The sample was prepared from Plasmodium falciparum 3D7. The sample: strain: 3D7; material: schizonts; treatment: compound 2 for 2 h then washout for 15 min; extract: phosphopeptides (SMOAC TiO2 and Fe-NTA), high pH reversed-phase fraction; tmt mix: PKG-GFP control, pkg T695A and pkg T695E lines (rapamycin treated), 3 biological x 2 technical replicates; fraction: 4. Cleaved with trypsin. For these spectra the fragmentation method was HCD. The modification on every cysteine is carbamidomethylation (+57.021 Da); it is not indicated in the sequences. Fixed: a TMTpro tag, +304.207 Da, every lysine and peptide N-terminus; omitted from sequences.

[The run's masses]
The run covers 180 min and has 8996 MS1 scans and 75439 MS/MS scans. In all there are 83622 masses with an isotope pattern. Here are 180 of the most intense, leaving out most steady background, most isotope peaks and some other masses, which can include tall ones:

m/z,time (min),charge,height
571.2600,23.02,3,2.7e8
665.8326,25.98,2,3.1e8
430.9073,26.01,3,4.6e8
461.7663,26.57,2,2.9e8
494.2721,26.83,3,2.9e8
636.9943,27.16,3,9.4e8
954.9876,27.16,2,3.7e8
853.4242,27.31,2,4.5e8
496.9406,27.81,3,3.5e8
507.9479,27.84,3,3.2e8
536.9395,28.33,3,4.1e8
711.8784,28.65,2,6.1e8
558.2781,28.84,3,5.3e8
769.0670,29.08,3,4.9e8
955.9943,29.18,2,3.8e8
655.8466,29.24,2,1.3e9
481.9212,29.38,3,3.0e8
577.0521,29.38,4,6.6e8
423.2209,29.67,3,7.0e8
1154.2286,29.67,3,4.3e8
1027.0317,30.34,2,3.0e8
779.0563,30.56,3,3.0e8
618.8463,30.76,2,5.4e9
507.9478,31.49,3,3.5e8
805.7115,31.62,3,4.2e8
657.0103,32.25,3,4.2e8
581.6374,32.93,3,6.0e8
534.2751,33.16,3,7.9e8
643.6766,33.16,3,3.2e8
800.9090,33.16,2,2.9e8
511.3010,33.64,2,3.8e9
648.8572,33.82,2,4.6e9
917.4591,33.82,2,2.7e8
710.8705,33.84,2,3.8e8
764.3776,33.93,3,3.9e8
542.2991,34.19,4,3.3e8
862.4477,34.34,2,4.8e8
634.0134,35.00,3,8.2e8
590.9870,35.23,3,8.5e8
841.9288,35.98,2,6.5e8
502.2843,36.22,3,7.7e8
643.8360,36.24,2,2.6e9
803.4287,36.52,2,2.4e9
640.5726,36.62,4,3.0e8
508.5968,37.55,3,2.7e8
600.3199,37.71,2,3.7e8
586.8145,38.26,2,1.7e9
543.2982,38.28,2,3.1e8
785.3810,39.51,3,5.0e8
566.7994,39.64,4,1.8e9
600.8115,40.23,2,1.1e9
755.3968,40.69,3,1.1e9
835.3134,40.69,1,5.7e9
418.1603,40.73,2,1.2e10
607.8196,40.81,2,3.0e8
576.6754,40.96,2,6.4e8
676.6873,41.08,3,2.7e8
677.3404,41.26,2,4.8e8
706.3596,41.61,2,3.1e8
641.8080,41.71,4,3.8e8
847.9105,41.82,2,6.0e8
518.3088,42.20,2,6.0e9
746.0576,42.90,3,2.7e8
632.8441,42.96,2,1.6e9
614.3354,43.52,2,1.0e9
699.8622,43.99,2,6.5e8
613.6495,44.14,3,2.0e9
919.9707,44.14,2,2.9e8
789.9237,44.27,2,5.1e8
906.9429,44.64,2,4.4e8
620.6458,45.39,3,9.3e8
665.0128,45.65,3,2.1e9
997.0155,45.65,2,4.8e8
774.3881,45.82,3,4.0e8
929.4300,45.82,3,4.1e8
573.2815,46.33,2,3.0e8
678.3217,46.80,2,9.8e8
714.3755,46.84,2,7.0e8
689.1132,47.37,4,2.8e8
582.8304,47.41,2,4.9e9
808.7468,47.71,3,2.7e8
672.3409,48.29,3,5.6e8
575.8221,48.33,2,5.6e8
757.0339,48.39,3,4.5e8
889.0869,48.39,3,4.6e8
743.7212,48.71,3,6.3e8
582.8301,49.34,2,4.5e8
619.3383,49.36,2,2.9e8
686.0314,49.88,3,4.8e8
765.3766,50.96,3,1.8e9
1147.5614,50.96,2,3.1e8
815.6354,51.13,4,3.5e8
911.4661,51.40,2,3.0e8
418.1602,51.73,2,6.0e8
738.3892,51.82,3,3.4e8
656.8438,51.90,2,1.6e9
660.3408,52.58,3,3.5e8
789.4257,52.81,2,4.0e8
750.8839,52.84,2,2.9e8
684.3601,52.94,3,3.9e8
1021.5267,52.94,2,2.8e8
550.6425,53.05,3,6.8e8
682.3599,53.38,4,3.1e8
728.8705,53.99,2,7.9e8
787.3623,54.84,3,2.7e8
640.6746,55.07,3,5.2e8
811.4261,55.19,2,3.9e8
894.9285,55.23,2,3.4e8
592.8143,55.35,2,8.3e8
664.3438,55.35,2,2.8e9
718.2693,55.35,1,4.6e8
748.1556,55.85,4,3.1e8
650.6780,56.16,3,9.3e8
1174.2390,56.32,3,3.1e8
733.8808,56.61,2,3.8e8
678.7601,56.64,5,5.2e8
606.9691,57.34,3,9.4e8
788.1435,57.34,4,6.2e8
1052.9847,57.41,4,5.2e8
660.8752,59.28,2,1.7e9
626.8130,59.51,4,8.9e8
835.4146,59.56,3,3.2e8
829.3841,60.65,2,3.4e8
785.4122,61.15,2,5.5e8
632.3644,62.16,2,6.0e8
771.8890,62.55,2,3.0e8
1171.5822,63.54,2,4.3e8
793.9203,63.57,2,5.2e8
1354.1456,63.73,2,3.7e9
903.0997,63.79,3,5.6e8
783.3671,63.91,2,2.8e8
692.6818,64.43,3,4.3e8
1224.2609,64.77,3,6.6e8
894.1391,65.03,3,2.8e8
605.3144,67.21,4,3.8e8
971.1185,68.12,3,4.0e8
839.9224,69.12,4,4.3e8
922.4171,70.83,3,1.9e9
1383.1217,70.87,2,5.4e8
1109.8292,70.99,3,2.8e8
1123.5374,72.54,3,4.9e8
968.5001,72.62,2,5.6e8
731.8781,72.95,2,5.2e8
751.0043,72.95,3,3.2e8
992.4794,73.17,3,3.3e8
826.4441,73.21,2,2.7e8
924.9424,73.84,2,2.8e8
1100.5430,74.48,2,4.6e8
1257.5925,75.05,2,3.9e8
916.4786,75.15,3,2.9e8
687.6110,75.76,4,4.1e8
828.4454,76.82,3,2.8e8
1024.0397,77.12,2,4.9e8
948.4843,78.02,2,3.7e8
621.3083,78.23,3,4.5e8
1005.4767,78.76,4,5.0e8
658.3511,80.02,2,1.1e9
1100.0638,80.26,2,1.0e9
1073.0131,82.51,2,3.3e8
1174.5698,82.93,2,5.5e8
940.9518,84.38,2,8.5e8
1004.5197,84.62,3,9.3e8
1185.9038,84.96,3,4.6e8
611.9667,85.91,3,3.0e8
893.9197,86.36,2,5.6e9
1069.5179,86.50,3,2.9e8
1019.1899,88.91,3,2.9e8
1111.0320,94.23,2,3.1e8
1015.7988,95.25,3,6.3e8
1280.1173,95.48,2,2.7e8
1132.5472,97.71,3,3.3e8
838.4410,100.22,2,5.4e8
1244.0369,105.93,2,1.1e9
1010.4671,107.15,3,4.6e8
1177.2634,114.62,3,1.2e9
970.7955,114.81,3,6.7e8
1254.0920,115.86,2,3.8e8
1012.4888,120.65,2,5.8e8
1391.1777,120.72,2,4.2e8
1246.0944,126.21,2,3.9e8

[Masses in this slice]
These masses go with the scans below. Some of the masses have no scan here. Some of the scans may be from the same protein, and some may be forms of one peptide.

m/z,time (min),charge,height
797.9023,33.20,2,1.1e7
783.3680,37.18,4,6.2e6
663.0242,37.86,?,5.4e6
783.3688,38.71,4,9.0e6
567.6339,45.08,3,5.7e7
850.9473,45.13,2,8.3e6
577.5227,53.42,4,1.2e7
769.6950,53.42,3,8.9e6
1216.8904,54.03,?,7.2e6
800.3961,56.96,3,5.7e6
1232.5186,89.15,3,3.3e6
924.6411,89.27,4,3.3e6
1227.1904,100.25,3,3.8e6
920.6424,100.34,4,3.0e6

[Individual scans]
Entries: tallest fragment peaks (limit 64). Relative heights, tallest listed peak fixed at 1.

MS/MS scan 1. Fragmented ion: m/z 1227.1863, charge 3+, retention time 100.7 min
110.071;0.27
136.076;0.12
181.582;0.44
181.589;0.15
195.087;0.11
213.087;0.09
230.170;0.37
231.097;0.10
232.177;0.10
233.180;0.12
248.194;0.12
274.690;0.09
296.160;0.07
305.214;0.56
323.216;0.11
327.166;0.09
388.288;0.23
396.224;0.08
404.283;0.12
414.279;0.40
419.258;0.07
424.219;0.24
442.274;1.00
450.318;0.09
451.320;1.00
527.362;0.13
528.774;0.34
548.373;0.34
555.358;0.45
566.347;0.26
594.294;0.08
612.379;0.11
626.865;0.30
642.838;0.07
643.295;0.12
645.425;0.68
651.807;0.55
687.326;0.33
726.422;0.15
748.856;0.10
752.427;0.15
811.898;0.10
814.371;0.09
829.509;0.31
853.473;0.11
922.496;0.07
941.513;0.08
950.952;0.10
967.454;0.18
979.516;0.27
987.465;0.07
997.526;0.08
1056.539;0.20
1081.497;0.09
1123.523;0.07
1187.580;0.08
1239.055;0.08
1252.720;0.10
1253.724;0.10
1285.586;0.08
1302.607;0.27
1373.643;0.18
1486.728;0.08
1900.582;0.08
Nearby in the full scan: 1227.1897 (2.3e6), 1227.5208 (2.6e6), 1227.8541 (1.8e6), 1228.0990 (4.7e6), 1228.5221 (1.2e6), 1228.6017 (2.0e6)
Candidate: HIGNTNDMDAIYNGPS(ph)DVS(ph)HGS(ph)TWDK (low); HIGNTNDMDAIY(ph)NGPS(ph)DVSHGS(ph)TWDK (very low); HIGNTNDMDAIY(ph)NGPSDVS(ph)HGS(ph)TWDK (very low); HIGNTNDMDAIY(ph)NGPS(ph)DVS(ph)HGSTWDK (very low)
What each peak is (best match):
110.07,imm. H
136.08,imm. Y
195.09,internal HG
305.21,whole tag
414.28,a1
442.27,b1
451.32,y1
527.36,a2
528.77,b7^2+
555.36,b2
566.35,y2
594.29,b8^2+
612.38,b3
643.30,b9-NH3^2+
651.81,b9^2+
687.33,b10^2+
726.42,b4
752.43,y3
853.47,y4
922.50,y5-H3PO4
941.51,b6
950.95,b15-NH3^2+
979.52,y6-H3PO4
1056.54,b7
1187.58,b8
1285.59,b9-NH3
1302.61,b9
1373.64,b10
1486.73,b11

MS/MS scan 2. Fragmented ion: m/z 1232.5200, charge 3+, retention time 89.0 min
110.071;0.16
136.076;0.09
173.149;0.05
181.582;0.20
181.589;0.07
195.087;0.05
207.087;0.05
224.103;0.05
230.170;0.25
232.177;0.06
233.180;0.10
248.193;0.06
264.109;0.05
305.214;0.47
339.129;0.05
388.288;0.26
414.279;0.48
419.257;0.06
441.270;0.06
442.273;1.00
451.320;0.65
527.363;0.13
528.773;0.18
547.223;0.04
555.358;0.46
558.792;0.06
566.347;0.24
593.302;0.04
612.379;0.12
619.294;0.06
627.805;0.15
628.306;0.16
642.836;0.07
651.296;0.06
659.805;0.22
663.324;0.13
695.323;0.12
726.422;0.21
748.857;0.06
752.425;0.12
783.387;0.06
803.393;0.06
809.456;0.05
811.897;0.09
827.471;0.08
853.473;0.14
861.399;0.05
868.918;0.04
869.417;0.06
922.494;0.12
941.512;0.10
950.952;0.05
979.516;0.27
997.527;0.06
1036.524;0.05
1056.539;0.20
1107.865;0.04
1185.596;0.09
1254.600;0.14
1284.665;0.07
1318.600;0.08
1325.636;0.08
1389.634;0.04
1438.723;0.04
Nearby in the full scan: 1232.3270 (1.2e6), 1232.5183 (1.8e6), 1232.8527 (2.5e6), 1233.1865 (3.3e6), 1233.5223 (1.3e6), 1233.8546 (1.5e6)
Candidate: HIGNTNDM(ox)DAIYNGPS(ph)DVS(ph)HGS(ph)TWDK (low); HIGNTNDM(ox)DAIY(ph)NGPS(ph)DVSHGS(ph)TWDK (very low); HIGNTNDM(ox)DAIY(ph)NGPSDVS(ph)HGS(ph)TWDK (very low)
What each peak is (best match):
110.07,imm. H
136.08,imm. Y
195.09,internal HG
305.21,whole tag
414.28,a1
442.27,b1
451.32,y1
527.36,a2
528.77,b7^2+
555.36,b2
558.79,y7-H3PO4^2+
566.35,y2
612.38,b3
651.30,b9-NH3^2+
659.81,b9^2+
695.32,b10^2+
726.42,b4
752.43,y3
809.46,b5-H2O
827.47,b5
853.47,y4
922.49,y5-H3PO4
941.51,b6
979.52,y6-H3PO4
1056.54,b7
1254.60,b9-CH4SO
1318.60,b9
1325.64,b10-CH4SO
1389.63,b10
1438.72,b11-CH4SO

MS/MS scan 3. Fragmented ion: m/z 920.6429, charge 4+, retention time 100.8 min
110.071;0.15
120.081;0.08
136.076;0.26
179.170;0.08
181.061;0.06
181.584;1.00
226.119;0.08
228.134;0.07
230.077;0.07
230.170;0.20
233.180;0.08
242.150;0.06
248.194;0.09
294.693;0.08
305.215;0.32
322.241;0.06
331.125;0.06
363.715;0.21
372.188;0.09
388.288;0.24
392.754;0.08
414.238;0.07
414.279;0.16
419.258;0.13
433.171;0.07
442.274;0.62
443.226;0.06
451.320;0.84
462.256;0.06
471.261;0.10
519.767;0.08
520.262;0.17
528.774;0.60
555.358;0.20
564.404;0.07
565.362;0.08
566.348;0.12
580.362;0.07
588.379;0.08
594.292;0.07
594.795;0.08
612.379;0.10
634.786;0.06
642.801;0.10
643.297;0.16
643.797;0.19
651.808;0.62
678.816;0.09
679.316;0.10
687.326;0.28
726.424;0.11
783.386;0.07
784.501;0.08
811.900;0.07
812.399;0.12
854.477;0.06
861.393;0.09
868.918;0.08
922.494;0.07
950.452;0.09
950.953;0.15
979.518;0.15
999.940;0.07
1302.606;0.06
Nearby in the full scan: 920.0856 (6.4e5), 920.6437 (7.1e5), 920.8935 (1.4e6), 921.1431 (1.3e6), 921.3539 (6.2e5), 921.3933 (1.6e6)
Candidate: HIGNTNDMDAIYNGPS(ph)DVS(ph)HGS(ph)TWDK (low); HIGNTNDMDAIYNGPS(ph)DVS(ph)HGST(ph)WDK (very low); HIGNTNDMDAIY(ph)NGPSDVS(ph)HGS(ph)TWDK (very low); HIGNTNDMDAIY(ph)NGPS(ph)DVSHGS(ph)TWDK (very low)
What each peak is (best match):
110.07,imm. H
136.08,imm. Y
230.08,internal ND
305.22,whole tag
331.13,internal TND
363.72,b4^2+
414.24,b5^2+
414.28,a1
442.27,b1
451.32,y1
462.26,b6-H2O^2+
471.26,b6^2+
519.77,b7-H2O^2+
520.26,b7-NH3^2+
528.77,b7^2+
555.36,b2
566.35,y2
594.29,b8^2+
594.80,b8^2+ iso1
612.38,b3
642.80,b9-H2O^2+
643.30,b9-NH3^2+
643.80,b9-NH3^2+ iso1
651.81,b9^2+
678.82,b10-NH3^2+
679.32,b10-NH3^2+ iso1
687.33,b10^2+
726.42,b4
922.49,y5-H3PO4
950.45,b15-H2O^2+
950.95,b15-NH3^2+
979.52,y6-H3PO4
1302.61,b9

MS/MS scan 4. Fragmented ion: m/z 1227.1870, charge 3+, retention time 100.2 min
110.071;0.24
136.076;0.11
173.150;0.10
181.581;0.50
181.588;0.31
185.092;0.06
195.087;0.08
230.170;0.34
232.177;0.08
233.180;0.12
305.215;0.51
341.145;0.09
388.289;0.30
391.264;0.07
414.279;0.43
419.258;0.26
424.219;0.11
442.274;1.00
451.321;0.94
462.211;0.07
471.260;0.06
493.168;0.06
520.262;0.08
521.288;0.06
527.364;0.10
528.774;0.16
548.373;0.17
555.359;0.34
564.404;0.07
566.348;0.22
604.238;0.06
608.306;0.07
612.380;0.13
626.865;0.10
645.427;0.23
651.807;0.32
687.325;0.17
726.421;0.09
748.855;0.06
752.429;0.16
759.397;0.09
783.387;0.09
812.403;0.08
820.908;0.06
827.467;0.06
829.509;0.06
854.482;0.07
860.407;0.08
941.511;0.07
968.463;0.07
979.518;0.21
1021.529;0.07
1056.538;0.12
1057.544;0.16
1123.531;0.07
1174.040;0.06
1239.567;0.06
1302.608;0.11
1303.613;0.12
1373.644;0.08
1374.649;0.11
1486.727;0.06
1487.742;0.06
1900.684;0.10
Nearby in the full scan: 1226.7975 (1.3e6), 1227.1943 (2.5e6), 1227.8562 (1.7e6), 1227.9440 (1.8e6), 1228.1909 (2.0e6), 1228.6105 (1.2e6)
Candidate: HIGNTNDMDAIYNGPS(ph)DVS(ph)HGS(ph)TWDK (very low); HIGNTNDMDAIYNGPS(ph)DVS(ph)HGST(ph)WDK (very low); HIGNTNDMDAIY(ph)NGPS(ph)DVSHGS(ph)TWDK (very low); HIGNTNDMDAIY(ph)NGPSDVS(ph)HGS(ph)TWDK (very low)
What each peak is (best match):
110.07,imm. H
136.08,imm. Y
195.09,internal HG
305.22,whole tag
414.28,a1
442.27,b1
451.32,y1
471.26,b6^2+
520.26,b7-NH3^2+
527.36,a2
528.77,b7^2+
555.36,b2
566.35,y2
612.38,b3
651.81,b9^2+
687.33,b10^2+
726.42,b4
752.43,y3
827.47,b5
941.51,b6
979.52,y6-H3PO4
1056.54,b7
1057.54,b7 iso1
1302.61,b9
1303.61,b9 iso1
1373.64,b10
1374.65,b10 iso1
1486.73,b11
1487.74,b11 iso1

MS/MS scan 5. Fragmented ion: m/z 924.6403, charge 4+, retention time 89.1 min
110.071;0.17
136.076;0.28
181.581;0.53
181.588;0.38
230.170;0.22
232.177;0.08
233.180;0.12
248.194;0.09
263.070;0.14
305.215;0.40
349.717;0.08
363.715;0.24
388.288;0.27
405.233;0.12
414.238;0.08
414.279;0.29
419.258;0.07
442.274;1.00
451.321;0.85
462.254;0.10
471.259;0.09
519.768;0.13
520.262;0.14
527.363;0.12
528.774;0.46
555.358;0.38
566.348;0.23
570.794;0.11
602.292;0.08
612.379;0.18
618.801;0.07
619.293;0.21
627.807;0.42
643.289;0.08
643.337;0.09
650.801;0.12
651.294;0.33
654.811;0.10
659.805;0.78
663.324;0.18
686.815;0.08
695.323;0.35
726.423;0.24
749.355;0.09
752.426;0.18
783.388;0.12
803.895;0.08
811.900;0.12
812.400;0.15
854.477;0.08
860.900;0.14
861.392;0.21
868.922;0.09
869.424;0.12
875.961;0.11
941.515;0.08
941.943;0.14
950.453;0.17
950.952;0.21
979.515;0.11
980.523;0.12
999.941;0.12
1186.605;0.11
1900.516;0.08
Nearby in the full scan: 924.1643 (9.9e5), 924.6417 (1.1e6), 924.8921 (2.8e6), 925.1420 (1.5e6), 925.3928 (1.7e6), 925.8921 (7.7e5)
Candidate: HIGNTNDM(ox)DAIYNGPS(ph)DVS(ph)HGS(ph)TWDK (very low); HIGNTNDM(ox)DAIY(ph)NGPS(ph)DVSHGS(ph)TWDK (very low); HIGNTNDM(ox)DAIY(ph)NGPS(ph)DVS(ph)HGSTWDK (very low); HIGNTNDM(ox)DAIYNGPS(ph)DVS(ph)HGST(ph)WDK (very low)
What each peak is (best match):
110.07,imm. H
136.08,imm. Y
263.07,internal DM(ox)
305.22,whole tag
363.72,b4^2+
405.23,b5-H2O^2+
414.24,b5^2+
414.28,a1
442.27,b1
451.32,y1
462.25,b6-H2O^2+
471.26,b6^2+
519.77,b7-H2O^2+
520.26,b7-NH3^2+
527.36,a2
528.77,b7^2+
555.36,b2
566.35,y2
602.29,b8^2+
612.38,b3
650.80,b9-H2O^2+
651.29,b9-NH3^2+
659.81,b9^2+
686.82,b10-NH3^2+
695.32,b10^2+
726.42,b4
752.43,y3
941.52,b6
979.52,y6-H3PO4
980.52,y6-H3PO4 iso1

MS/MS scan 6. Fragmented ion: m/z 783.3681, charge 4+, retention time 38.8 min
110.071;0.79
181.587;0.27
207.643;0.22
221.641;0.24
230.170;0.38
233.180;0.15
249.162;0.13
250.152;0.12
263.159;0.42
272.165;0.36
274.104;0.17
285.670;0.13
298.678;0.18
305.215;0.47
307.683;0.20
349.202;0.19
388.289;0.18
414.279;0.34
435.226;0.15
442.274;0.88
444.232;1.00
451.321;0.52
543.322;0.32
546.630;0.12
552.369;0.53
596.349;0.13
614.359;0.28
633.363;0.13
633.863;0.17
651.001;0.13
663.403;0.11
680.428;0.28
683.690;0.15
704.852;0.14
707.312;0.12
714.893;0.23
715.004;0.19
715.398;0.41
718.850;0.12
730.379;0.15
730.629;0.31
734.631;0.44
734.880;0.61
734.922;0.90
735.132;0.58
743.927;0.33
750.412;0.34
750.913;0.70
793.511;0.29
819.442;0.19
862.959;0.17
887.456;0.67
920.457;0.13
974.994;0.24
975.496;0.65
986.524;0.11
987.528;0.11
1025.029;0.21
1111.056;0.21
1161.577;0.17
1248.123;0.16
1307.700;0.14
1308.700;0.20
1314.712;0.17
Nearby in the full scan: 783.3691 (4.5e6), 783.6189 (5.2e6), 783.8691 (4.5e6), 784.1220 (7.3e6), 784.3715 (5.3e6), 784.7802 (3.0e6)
Candidate: HTATGDVSS(ph)S(ph)SHAYSRNDIQTK (very low); HTATGDVSSS(ph)S(ph)HAYSRNDIQTK (very low); HTATGDVSS(ph)SS(ph)HAYSRNDIQTK (very low); HTATGDVS(ph)SS(ph)SHAYSRNDIQTK (very low)
What each peak is (best match):
110.07,imm. H
221.64,b1^2+
263.16,b2-H2O^2+
272.17,b2^2+
274.10,internal TGD
298.68,b3-H2O^2+
305.22,whole tag
307.68,b3^2+
349.20,b4-H2O^2+
414.28,a1
435.23,b6-H2O^2+
442.27,b1
444.23,b6^2+
451.32,y1
543.32,b2
552.37,y2
596.35,b3-H2O
614.36,b3
633.36,y8^2+
633.86,y8^2+ iso1
663.40,y3-NH3
680.43,y3
714.89,y9^2+
750.41,y10^2+
793.51,y4
887.46,b6
986.52,b7
987.53,b7 iso1

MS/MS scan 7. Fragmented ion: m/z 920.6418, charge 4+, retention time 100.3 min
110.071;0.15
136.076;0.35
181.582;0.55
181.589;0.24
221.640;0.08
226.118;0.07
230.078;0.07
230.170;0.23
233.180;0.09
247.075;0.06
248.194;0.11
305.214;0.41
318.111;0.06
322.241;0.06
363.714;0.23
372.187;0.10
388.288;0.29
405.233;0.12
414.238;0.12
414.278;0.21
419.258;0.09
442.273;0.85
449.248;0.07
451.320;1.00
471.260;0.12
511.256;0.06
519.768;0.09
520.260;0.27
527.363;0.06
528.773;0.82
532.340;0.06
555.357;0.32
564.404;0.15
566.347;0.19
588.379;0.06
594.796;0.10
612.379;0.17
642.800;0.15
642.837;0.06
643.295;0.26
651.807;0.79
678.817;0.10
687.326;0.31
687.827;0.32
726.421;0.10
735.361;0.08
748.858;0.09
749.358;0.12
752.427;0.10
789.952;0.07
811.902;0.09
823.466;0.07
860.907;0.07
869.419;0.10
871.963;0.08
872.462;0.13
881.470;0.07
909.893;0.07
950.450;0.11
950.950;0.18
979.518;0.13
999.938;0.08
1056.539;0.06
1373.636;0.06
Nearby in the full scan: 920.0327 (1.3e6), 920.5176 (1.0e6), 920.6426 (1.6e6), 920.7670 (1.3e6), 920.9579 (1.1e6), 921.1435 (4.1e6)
Candidate: HIGNTNDMDAIYNGPS(ph)DVS(ph)HGS(ph)TWDK (low); HIGNTNDMDAIYNGPS(ph)DVS(ph)HGST(ph)WDK (very low); HIGNTNDMDAIY(ph)NGPSDVS(ph)HGS(ph)TWDK (very low); HIGNTNDMDAIY(ph)NGPS(ph)DVSHGS(ph)TWDK (very low)
What each peak is (best match):
110.07,imm. H
136.08,imm. Y
221.64,b1^2+
230.08,internal ND
247.08,internal DM
305.21,whole tag
318.11,internal MDA
363.71,b4^2+
405.23,b5-H2O^2+
414.24,b5^2+
414.28,a1
442.27,b1
451.32,y1
471.26,b6^2+
519.77,b7-H2O^2+
520.26,b7-NH3^2+
527.36,a2
528.77,b7^2+
555.36,b2
566.35,y2
612.38,b3
642.80,b9-H2O^2+
643.30,b9-NH3^2+
651.81,b9^2+
678.82,b10-NH3^2+
687.33,b10^2+
687.83,b10^2+ iso1
726.42,b4
735.36,b11-NH3^2+
752.43,y3
950.45,b15-H2O^2+
950.95,b15-NH3^2+
979.52,y6-H3PO4
1056.54,b7
1373.64,b10

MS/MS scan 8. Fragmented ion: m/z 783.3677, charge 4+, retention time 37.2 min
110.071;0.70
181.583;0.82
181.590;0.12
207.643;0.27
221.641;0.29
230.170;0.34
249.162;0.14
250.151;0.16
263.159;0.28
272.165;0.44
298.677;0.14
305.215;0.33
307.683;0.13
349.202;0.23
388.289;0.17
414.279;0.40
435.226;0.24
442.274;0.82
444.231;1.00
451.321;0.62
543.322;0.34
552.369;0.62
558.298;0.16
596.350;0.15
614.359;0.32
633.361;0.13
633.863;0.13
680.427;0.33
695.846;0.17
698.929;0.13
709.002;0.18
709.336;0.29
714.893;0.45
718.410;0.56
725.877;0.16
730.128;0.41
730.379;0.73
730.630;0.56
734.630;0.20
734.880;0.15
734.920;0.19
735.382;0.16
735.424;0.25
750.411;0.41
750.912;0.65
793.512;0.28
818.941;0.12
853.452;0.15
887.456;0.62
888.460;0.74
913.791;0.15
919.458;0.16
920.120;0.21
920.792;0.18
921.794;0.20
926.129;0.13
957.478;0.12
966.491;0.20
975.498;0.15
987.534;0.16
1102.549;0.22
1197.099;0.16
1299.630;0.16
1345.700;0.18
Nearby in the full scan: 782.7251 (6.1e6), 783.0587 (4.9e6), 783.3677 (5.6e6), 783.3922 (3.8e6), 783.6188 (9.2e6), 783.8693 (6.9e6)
Candidate: HTATGDVSSS(ph)S(ph)HAYSRNDIQTK (very low); HTATGDVSS(ph)SS(ph)HAYSRNDIQTK (very low); HTATGDVS(ph)SSS(ph)HAYSRNDIQTK (very low); HTATGDVS(ph)S(ph)SSHAYSRNDIQTK (very low)
What each peak is (best match):
110.07,imm. H
221.64,b1^2+
263.16,b2-H2O^2+
272.17,b2^2+
298.68,b3-H2O^2+
305.22,whole tag
307.68,b3^2+
349.20,b4-H2O^2+
414.28,a1
435.23,b6-H2O^2+
442.27,b1
444.23,b6^2+
451.32,y1
543.32,b2
552.37,y2
596.35,b3-H2O
614.36,b3
633.36,y8^2+
633.86,y8^2+ iso1
680.43,y3
714.89,y9^2+
750.41,y10^2+
750.91,y10^2+ iso1
793.51,y4
818.94,y11^2+
853.45,y12-H3PO4^2+
887.46,b6

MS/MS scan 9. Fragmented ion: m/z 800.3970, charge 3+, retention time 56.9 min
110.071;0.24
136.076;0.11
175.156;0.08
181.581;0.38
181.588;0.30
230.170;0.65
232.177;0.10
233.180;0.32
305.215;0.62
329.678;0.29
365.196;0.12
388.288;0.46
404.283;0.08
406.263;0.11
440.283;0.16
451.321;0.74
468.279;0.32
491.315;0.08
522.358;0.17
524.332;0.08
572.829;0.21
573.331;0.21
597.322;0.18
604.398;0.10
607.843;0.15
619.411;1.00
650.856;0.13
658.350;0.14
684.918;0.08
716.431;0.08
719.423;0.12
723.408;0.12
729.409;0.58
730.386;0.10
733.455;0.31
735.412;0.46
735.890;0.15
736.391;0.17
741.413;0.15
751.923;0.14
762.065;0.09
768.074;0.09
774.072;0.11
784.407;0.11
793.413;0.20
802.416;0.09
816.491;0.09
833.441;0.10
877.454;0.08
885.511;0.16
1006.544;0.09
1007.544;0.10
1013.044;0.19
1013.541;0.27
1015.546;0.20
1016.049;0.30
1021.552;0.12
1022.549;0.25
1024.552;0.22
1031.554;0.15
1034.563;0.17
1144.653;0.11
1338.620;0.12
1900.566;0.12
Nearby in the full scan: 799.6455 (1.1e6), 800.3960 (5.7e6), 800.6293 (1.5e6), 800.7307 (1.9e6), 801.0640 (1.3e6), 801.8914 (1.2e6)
Candidate: YEKDSS(ph)ST(ph)NPAK (very low); YEKDS(ph)SST(ph)NPAK (very low); YEKDSS(ph)S(ph)TNPAK (very low); YEKDS(ph)SS(ph)TNPAK (very low)
What each peak is (best match):
136.08,imm. Y
305.22,whole tag
440.28,a1
451.32,y1
468.28,b1
522.36,y2
572.83,b4^2+
573.33,b4^2+ iso1
597.32,b2
619.41,y3
650.86,b6-H3PO4^2+
716.43,y4-NH3
733.46,y4
816.49,y5-H3PO4
1144.65,b4

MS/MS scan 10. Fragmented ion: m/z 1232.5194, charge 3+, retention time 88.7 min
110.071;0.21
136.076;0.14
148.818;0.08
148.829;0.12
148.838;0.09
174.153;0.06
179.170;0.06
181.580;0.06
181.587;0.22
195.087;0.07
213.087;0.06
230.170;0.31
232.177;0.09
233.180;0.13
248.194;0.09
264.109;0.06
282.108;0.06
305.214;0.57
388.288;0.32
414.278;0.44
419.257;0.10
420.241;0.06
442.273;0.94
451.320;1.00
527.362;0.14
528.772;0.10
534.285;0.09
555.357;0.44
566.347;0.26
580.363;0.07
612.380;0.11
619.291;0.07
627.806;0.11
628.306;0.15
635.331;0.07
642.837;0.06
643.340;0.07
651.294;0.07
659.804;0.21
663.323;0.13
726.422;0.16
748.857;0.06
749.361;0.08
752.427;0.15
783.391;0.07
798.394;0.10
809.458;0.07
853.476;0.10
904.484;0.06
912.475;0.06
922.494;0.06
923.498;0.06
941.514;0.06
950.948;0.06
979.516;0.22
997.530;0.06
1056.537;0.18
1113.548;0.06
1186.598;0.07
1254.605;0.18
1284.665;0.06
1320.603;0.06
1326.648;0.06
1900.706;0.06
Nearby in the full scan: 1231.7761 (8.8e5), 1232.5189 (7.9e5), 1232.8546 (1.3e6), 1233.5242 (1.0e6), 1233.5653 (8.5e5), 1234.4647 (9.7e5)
Candidate: HIGNTNDM(ox)DAIY(ph)NGPS(ph)DVSHGS(ph)TWDK (low); HIGNTNDM(ox)DAIYNGPS(ph)DVS(ph)HGS(ph)TWDK (very low); HIGNTNDM(ox)DAIY(ph)NGPSDVS(ph)HGS(ph)TWDK (very low); HIGNTNDM(ox)DAIY(ph)NGPS(ph)DVS(ph)HGSTWDK (very low)
What each peak is (best match):
110.07,imm. H
136.08,imm. Y
195.09,internal HG
305.21,whole tag
414.28,a1
442.27,b1
451.32,y1
527.36,a2
528.77,b7^2+
555.36,b2
566.35,y2
612.38,b3
651.29,y8^2+
659.80,b9^2+
726.42,b4
752.43,y3
809.46,b5-H2O
853.48,y4
922.49,y5-H3PO4
923.50,b6-H2O
941.51,b6
979.52,y6-H3PO4
1056.54,b7
1254.61,b9-CH4SO

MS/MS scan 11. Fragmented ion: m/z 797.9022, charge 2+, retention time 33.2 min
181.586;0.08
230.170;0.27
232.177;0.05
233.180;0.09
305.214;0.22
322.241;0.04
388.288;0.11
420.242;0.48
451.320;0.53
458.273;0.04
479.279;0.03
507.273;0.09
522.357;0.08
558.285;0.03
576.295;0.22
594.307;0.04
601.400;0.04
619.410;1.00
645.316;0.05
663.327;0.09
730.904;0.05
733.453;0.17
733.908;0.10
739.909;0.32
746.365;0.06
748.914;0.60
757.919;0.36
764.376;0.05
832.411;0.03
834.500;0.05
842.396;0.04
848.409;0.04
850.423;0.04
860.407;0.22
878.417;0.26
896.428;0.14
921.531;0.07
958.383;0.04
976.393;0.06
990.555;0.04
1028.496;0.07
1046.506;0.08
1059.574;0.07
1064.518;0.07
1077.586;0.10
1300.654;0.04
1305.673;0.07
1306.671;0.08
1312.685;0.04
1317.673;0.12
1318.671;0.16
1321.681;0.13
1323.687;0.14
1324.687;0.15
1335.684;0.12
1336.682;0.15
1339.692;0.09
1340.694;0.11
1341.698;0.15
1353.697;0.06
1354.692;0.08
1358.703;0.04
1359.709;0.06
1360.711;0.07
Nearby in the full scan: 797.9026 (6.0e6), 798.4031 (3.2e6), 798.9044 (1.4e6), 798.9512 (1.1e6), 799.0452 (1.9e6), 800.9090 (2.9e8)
Candidate: DSS(ph)STNPAK (low); DSSS(ph)TNPAK (low)
What each peak is (best match):
305.21,whole tag
420.24,b1
451.32,y1
479.28,a2
507.27,b2
522.36,y2
576.30,b3-H3PO4
601.40,y3-H2O
619.41,y3
663.33,b4-H3PO4
733.45,y4
748.91,precursor-H3PO4^2+
764.38,b5-H3PO4
834.50,y5
878.42,b6-H3PO4
921.53,y6
958.38,b6-H2O
976.39,b6
990.56,y7-H3PO4
1046.51,b8-H3PO4
1077.59,y8-H3PO4

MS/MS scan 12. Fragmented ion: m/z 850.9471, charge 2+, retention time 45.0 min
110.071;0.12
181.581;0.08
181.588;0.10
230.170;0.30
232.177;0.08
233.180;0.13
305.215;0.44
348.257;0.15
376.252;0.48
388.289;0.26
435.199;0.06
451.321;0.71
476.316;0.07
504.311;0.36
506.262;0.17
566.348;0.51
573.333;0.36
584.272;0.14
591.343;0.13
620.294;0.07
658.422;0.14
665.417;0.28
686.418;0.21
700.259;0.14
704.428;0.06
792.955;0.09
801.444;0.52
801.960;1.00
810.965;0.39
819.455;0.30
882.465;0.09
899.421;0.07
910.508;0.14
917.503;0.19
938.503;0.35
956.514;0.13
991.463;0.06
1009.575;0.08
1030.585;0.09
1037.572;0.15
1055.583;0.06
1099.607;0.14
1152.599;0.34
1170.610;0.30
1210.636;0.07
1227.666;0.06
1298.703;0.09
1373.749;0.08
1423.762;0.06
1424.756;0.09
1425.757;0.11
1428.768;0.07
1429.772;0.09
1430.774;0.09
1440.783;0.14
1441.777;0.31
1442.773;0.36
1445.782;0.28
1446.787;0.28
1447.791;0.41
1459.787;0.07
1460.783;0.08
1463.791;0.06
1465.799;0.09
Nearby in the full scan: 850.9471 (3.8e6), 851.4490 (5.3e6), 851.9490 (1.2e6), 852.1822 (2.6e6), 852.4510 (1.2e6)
Candidate: AQS(ph)IDHVDK (very high)
What each peak is:
110.07,imm. H
305.22,whole tag
348.26,a1
376.25,b1
451.32,y1
476.32,a2
504.31,b2
566.35,y2
573.33,b3-H3PO4
665.42,y3
686.42,b4-H3PO4
801.44,b5-H3PO4
801.96,precursor-H3PO4^2+
899.42,b5
917.50,y5
938.50,b6-H3PO4
1030.59,y6
1037.57,b7-H3PO4
1099.61,y7-H3PO4
1152.60,b8-H3PO4
1227.67,y8-H3PO4

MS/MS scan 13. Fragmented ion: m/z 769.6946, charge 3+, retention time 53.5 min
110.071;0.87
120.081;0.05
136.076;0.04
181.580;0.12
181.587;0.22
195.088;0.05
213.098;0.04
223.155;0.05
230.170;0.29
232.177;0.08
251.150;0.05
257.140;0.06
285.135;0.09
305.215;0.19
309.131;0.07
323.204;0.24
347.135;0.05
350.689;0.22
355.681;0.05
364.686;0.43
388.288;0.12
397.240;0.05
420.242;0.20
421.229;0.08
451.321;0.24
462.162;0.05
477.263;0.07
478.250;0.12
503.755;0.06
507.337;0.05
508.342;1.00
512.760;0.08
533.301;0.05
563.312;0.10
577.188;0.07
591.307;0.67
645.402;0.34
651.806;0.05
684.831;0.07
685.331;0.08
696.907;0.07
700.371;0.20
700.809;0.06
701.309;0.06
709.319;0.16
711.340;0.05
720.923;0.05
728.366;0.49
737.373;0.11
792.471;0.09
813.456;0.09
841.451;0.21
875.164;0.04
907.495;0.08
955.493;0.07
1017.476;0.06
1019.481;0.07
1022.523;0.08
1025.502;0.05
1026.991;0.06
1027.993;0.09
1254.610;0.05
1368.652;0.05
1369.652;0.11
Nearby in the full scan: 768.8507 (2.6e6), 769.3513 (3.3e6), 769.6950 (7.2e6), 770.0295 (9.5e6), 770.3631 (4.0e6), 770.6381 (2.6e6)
Candidate: DGNHINS(ph)YDDFHGK (very high)
What each peak is:
110.07,imm. H
120.08,imm. F
136.08,imm. Y
195.09,internal HG
223.16,internal HI-CO
251.15,internal HI
257.14,internal FH-CO
285.14,internal FH
305.22,whole tag
309.13,internal GNH
323.20,y3^2+
355.68,b4-H2O^2+
364.69,b4^2+
420.24,b1
421.23,b5^2+
451.32,y1
477.26,b2
478.25,b6^2+
508.34,y2
512.76,b7-H3PO4^2+
563.31,a3
591.31,b3
645.40,y3
651.81,b9-H3PO4^2+
684.83,y9-H3PO4^2+
685.33,y9-H3PO4^2+ iso1
700.37,a4
709.32,b10-H3PO4^2+
711.34,b4-NH3
728.37,b4
792.47,y4
813.46,a5
841.45,b5
907.50,y5
955.49,b6
1022.52,y6
1254.61,y8-H3PO4
1368.65,y9-H3PO4

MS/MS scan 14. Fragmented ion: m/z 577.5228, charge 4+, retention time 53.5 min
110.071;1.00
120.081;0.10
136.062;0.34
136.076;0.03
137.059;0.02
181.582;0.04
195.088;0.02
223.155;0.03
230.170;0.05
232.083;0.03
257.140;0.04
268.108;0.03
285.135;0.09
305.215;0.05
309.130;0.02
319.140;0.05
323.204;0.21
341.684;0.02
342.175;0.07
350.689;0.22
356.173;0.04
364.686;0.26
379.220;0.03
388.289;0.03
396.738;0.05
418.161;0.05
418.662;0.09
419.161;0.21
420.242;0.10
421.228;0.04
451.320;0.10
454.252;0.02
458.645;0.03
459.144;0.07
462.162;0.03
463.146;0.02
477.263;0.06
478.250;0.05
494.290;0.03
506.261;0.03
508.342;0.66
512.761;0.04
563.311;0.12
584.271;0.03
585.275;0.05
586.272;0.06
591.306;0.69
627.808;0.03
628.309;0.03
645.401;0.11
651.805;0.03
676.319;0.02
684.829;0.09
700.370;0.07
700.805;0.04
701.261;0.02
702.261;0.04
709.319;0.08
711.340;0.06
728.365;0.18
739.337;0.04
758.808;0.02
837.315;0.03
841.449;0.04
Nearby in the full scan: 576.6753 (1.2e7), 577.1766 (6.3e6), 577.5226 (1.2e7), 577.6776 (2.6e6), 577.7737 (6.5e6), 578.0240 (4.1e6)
The same neutral mass as scan 13, in a different charge state and at about the same time. The peaks in common include that scan's b4^2+, b5, b5^2+, b6^2+, y1, y2, y3 and y3^2+.
Candidate: DGNHINS(ph)YDDFHGK (very high)
What each peak is:
110.07,imm. H
120.08,imm. F
136.08,imm. Y
195.09,internal HG
257.14,internal FH-CO
285.14,internal FH
305.22,whole tag
309.13,internal GNH
323.20,y3^2+
356.17,b4-NH3^2+
364.69,b4^2+
396.74,y4^2+
420.24,b1
421.23,b5^2+
451.32,y1
454.25,y5^2+
477.26,b2
478.25,b6^2+
508.34,y2
512.76,b7-H3PO4^2+
563.31,a3
591.31,b3
627.81,y8-H3PO4^2+
628.31,y8-H3PO4^2+ iso1
645.40,y3
651.81,b9-H3PO4^2+
684.83,y9-H3PO4^2+
700.37,a4
709.32,b10-H3PO4^2+
711.34,b4-NH3
728.37,b4
841.45,b5

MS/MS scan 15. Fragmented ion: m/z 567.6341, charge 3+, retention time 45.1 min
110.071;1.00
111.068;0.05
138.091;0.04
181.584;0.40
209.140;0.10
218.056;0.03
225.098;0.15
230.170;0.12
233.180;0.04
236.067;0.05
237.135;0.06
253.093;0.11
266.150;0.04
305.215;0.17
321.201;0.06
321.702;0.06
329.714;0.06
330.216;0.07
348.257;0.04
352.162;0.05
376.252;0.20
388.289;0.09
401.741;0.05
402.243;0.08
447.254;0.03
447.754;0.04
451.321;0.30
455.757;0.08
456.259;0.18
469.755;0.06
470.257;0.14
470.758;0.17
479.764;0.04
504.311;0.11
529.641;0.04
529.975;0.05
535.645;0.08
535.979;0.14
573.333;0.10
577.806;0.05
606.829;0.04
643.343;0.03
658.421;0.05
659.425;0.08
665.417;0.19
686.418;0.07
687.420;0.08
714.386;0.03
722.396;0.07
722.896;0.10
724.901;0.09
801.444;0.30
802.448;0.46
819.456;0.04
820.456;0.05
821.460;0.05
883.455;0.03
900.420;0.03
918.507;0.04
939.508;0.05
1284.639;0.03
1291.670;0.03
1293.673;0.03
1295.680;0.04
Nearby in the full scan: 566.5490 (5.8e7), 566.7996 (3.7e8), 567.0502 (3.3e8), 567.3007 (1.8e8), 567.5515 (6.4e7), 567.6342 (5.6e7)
The same neutral mass as scan 12, at another charge and at about the same time. Shared peaks include scan 12's b1, b2, y1 and y3.
Candidate: AQS(ph)IDHVDK (very high)
What each peak is:
110.07,imm. H
305.22,whole tag
348.26,a1
352.16,internal DHV
376.25,b1
401.74,y4^2+
451.32,y1
469.76,b6-H3PO4^2+
504.31,b2
573.33,b3-H3PO4
665.42,y3
686.42,b4-H3PO4
801.44,b5-H3PO4

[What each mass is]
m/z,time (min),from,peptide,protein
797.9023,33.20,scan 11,DSS(ph)STNPAK (site uncertain),Adenylyl cyclase beta (C0H4R1)
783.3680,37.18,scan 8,HTATGDVSSS(ph)S(ph)HAYSRNDIQTK (only a guess),"Adenylyl cyclase beta (C0H4R1), if the peptide is right"
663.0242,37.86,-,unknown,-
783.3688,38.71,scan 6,HTATGDVSS(ph)S(ph)SHAYSRNDIQTK (only a guess),"Adenylyl cyclase beta (C0H4R1), if the peptide is right"
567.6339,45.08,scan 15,AQS(ph)IDHVDK,Adenylyl cyclase beta (C0H4R1)
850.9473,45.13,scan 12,AQS(ph)IDHVDK,Adenylyl cyclase beta (C0H4R1)
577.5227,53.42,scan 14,DGNHINS(ph)YDDFHGK,Adenylyl cyclase beta (C0H4R1)
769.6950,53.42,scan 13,DGNHINS(ph)YDDFHGK,Adenylyl cyclase beta (C0H4R1)
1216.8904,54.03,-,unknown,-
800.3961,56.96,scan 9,YEKDSS(ph)ST(ph)NPAK (site uncertain),Adenylyl cyclase beta (C0H4R1)
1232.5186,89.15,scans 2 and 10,HIGNTNDM(ox)DAIYNGPS(ph)DVS(ph)HGS(ph)TWDK (site uncertain),Adenylyl cyclase beta (C0H4R1)
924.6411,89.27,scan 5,HIGNTNDM(ox)DAIYNGPS(ph)DVS(ph)HGS(ph)TWDK (only a guess),"Adenylyl cyclase beta (C0H4R1), if the peptide is right"
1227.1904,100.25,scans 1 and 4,HIGNTNDMDAIYNGPS(ph)DVS(ph)HGS(ph)TWDK (site uncertain),Adenylyl cyclase beta (C0H4R1)
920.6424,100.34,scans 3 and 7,HIGNTNDMDAIYNGPS(ph)DVS(ph)HGS(ph)TWDK (site uncertain),Adenylyl cyclase beta (C0H4R1)

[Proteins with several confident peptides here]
- Scans 1, 2, 3, 4, 7, 9, 10, 11, 12, 13, 14 and 15: 5 peptides of Adenylyl cyclase beta (PF3D7_0802600, C0H4R1). These scans cover residues 955-968, 1255-1280, 1570-1578 and 2026-2037 of its 2279 residues. Scans 5, 6 and 8 may belong here too.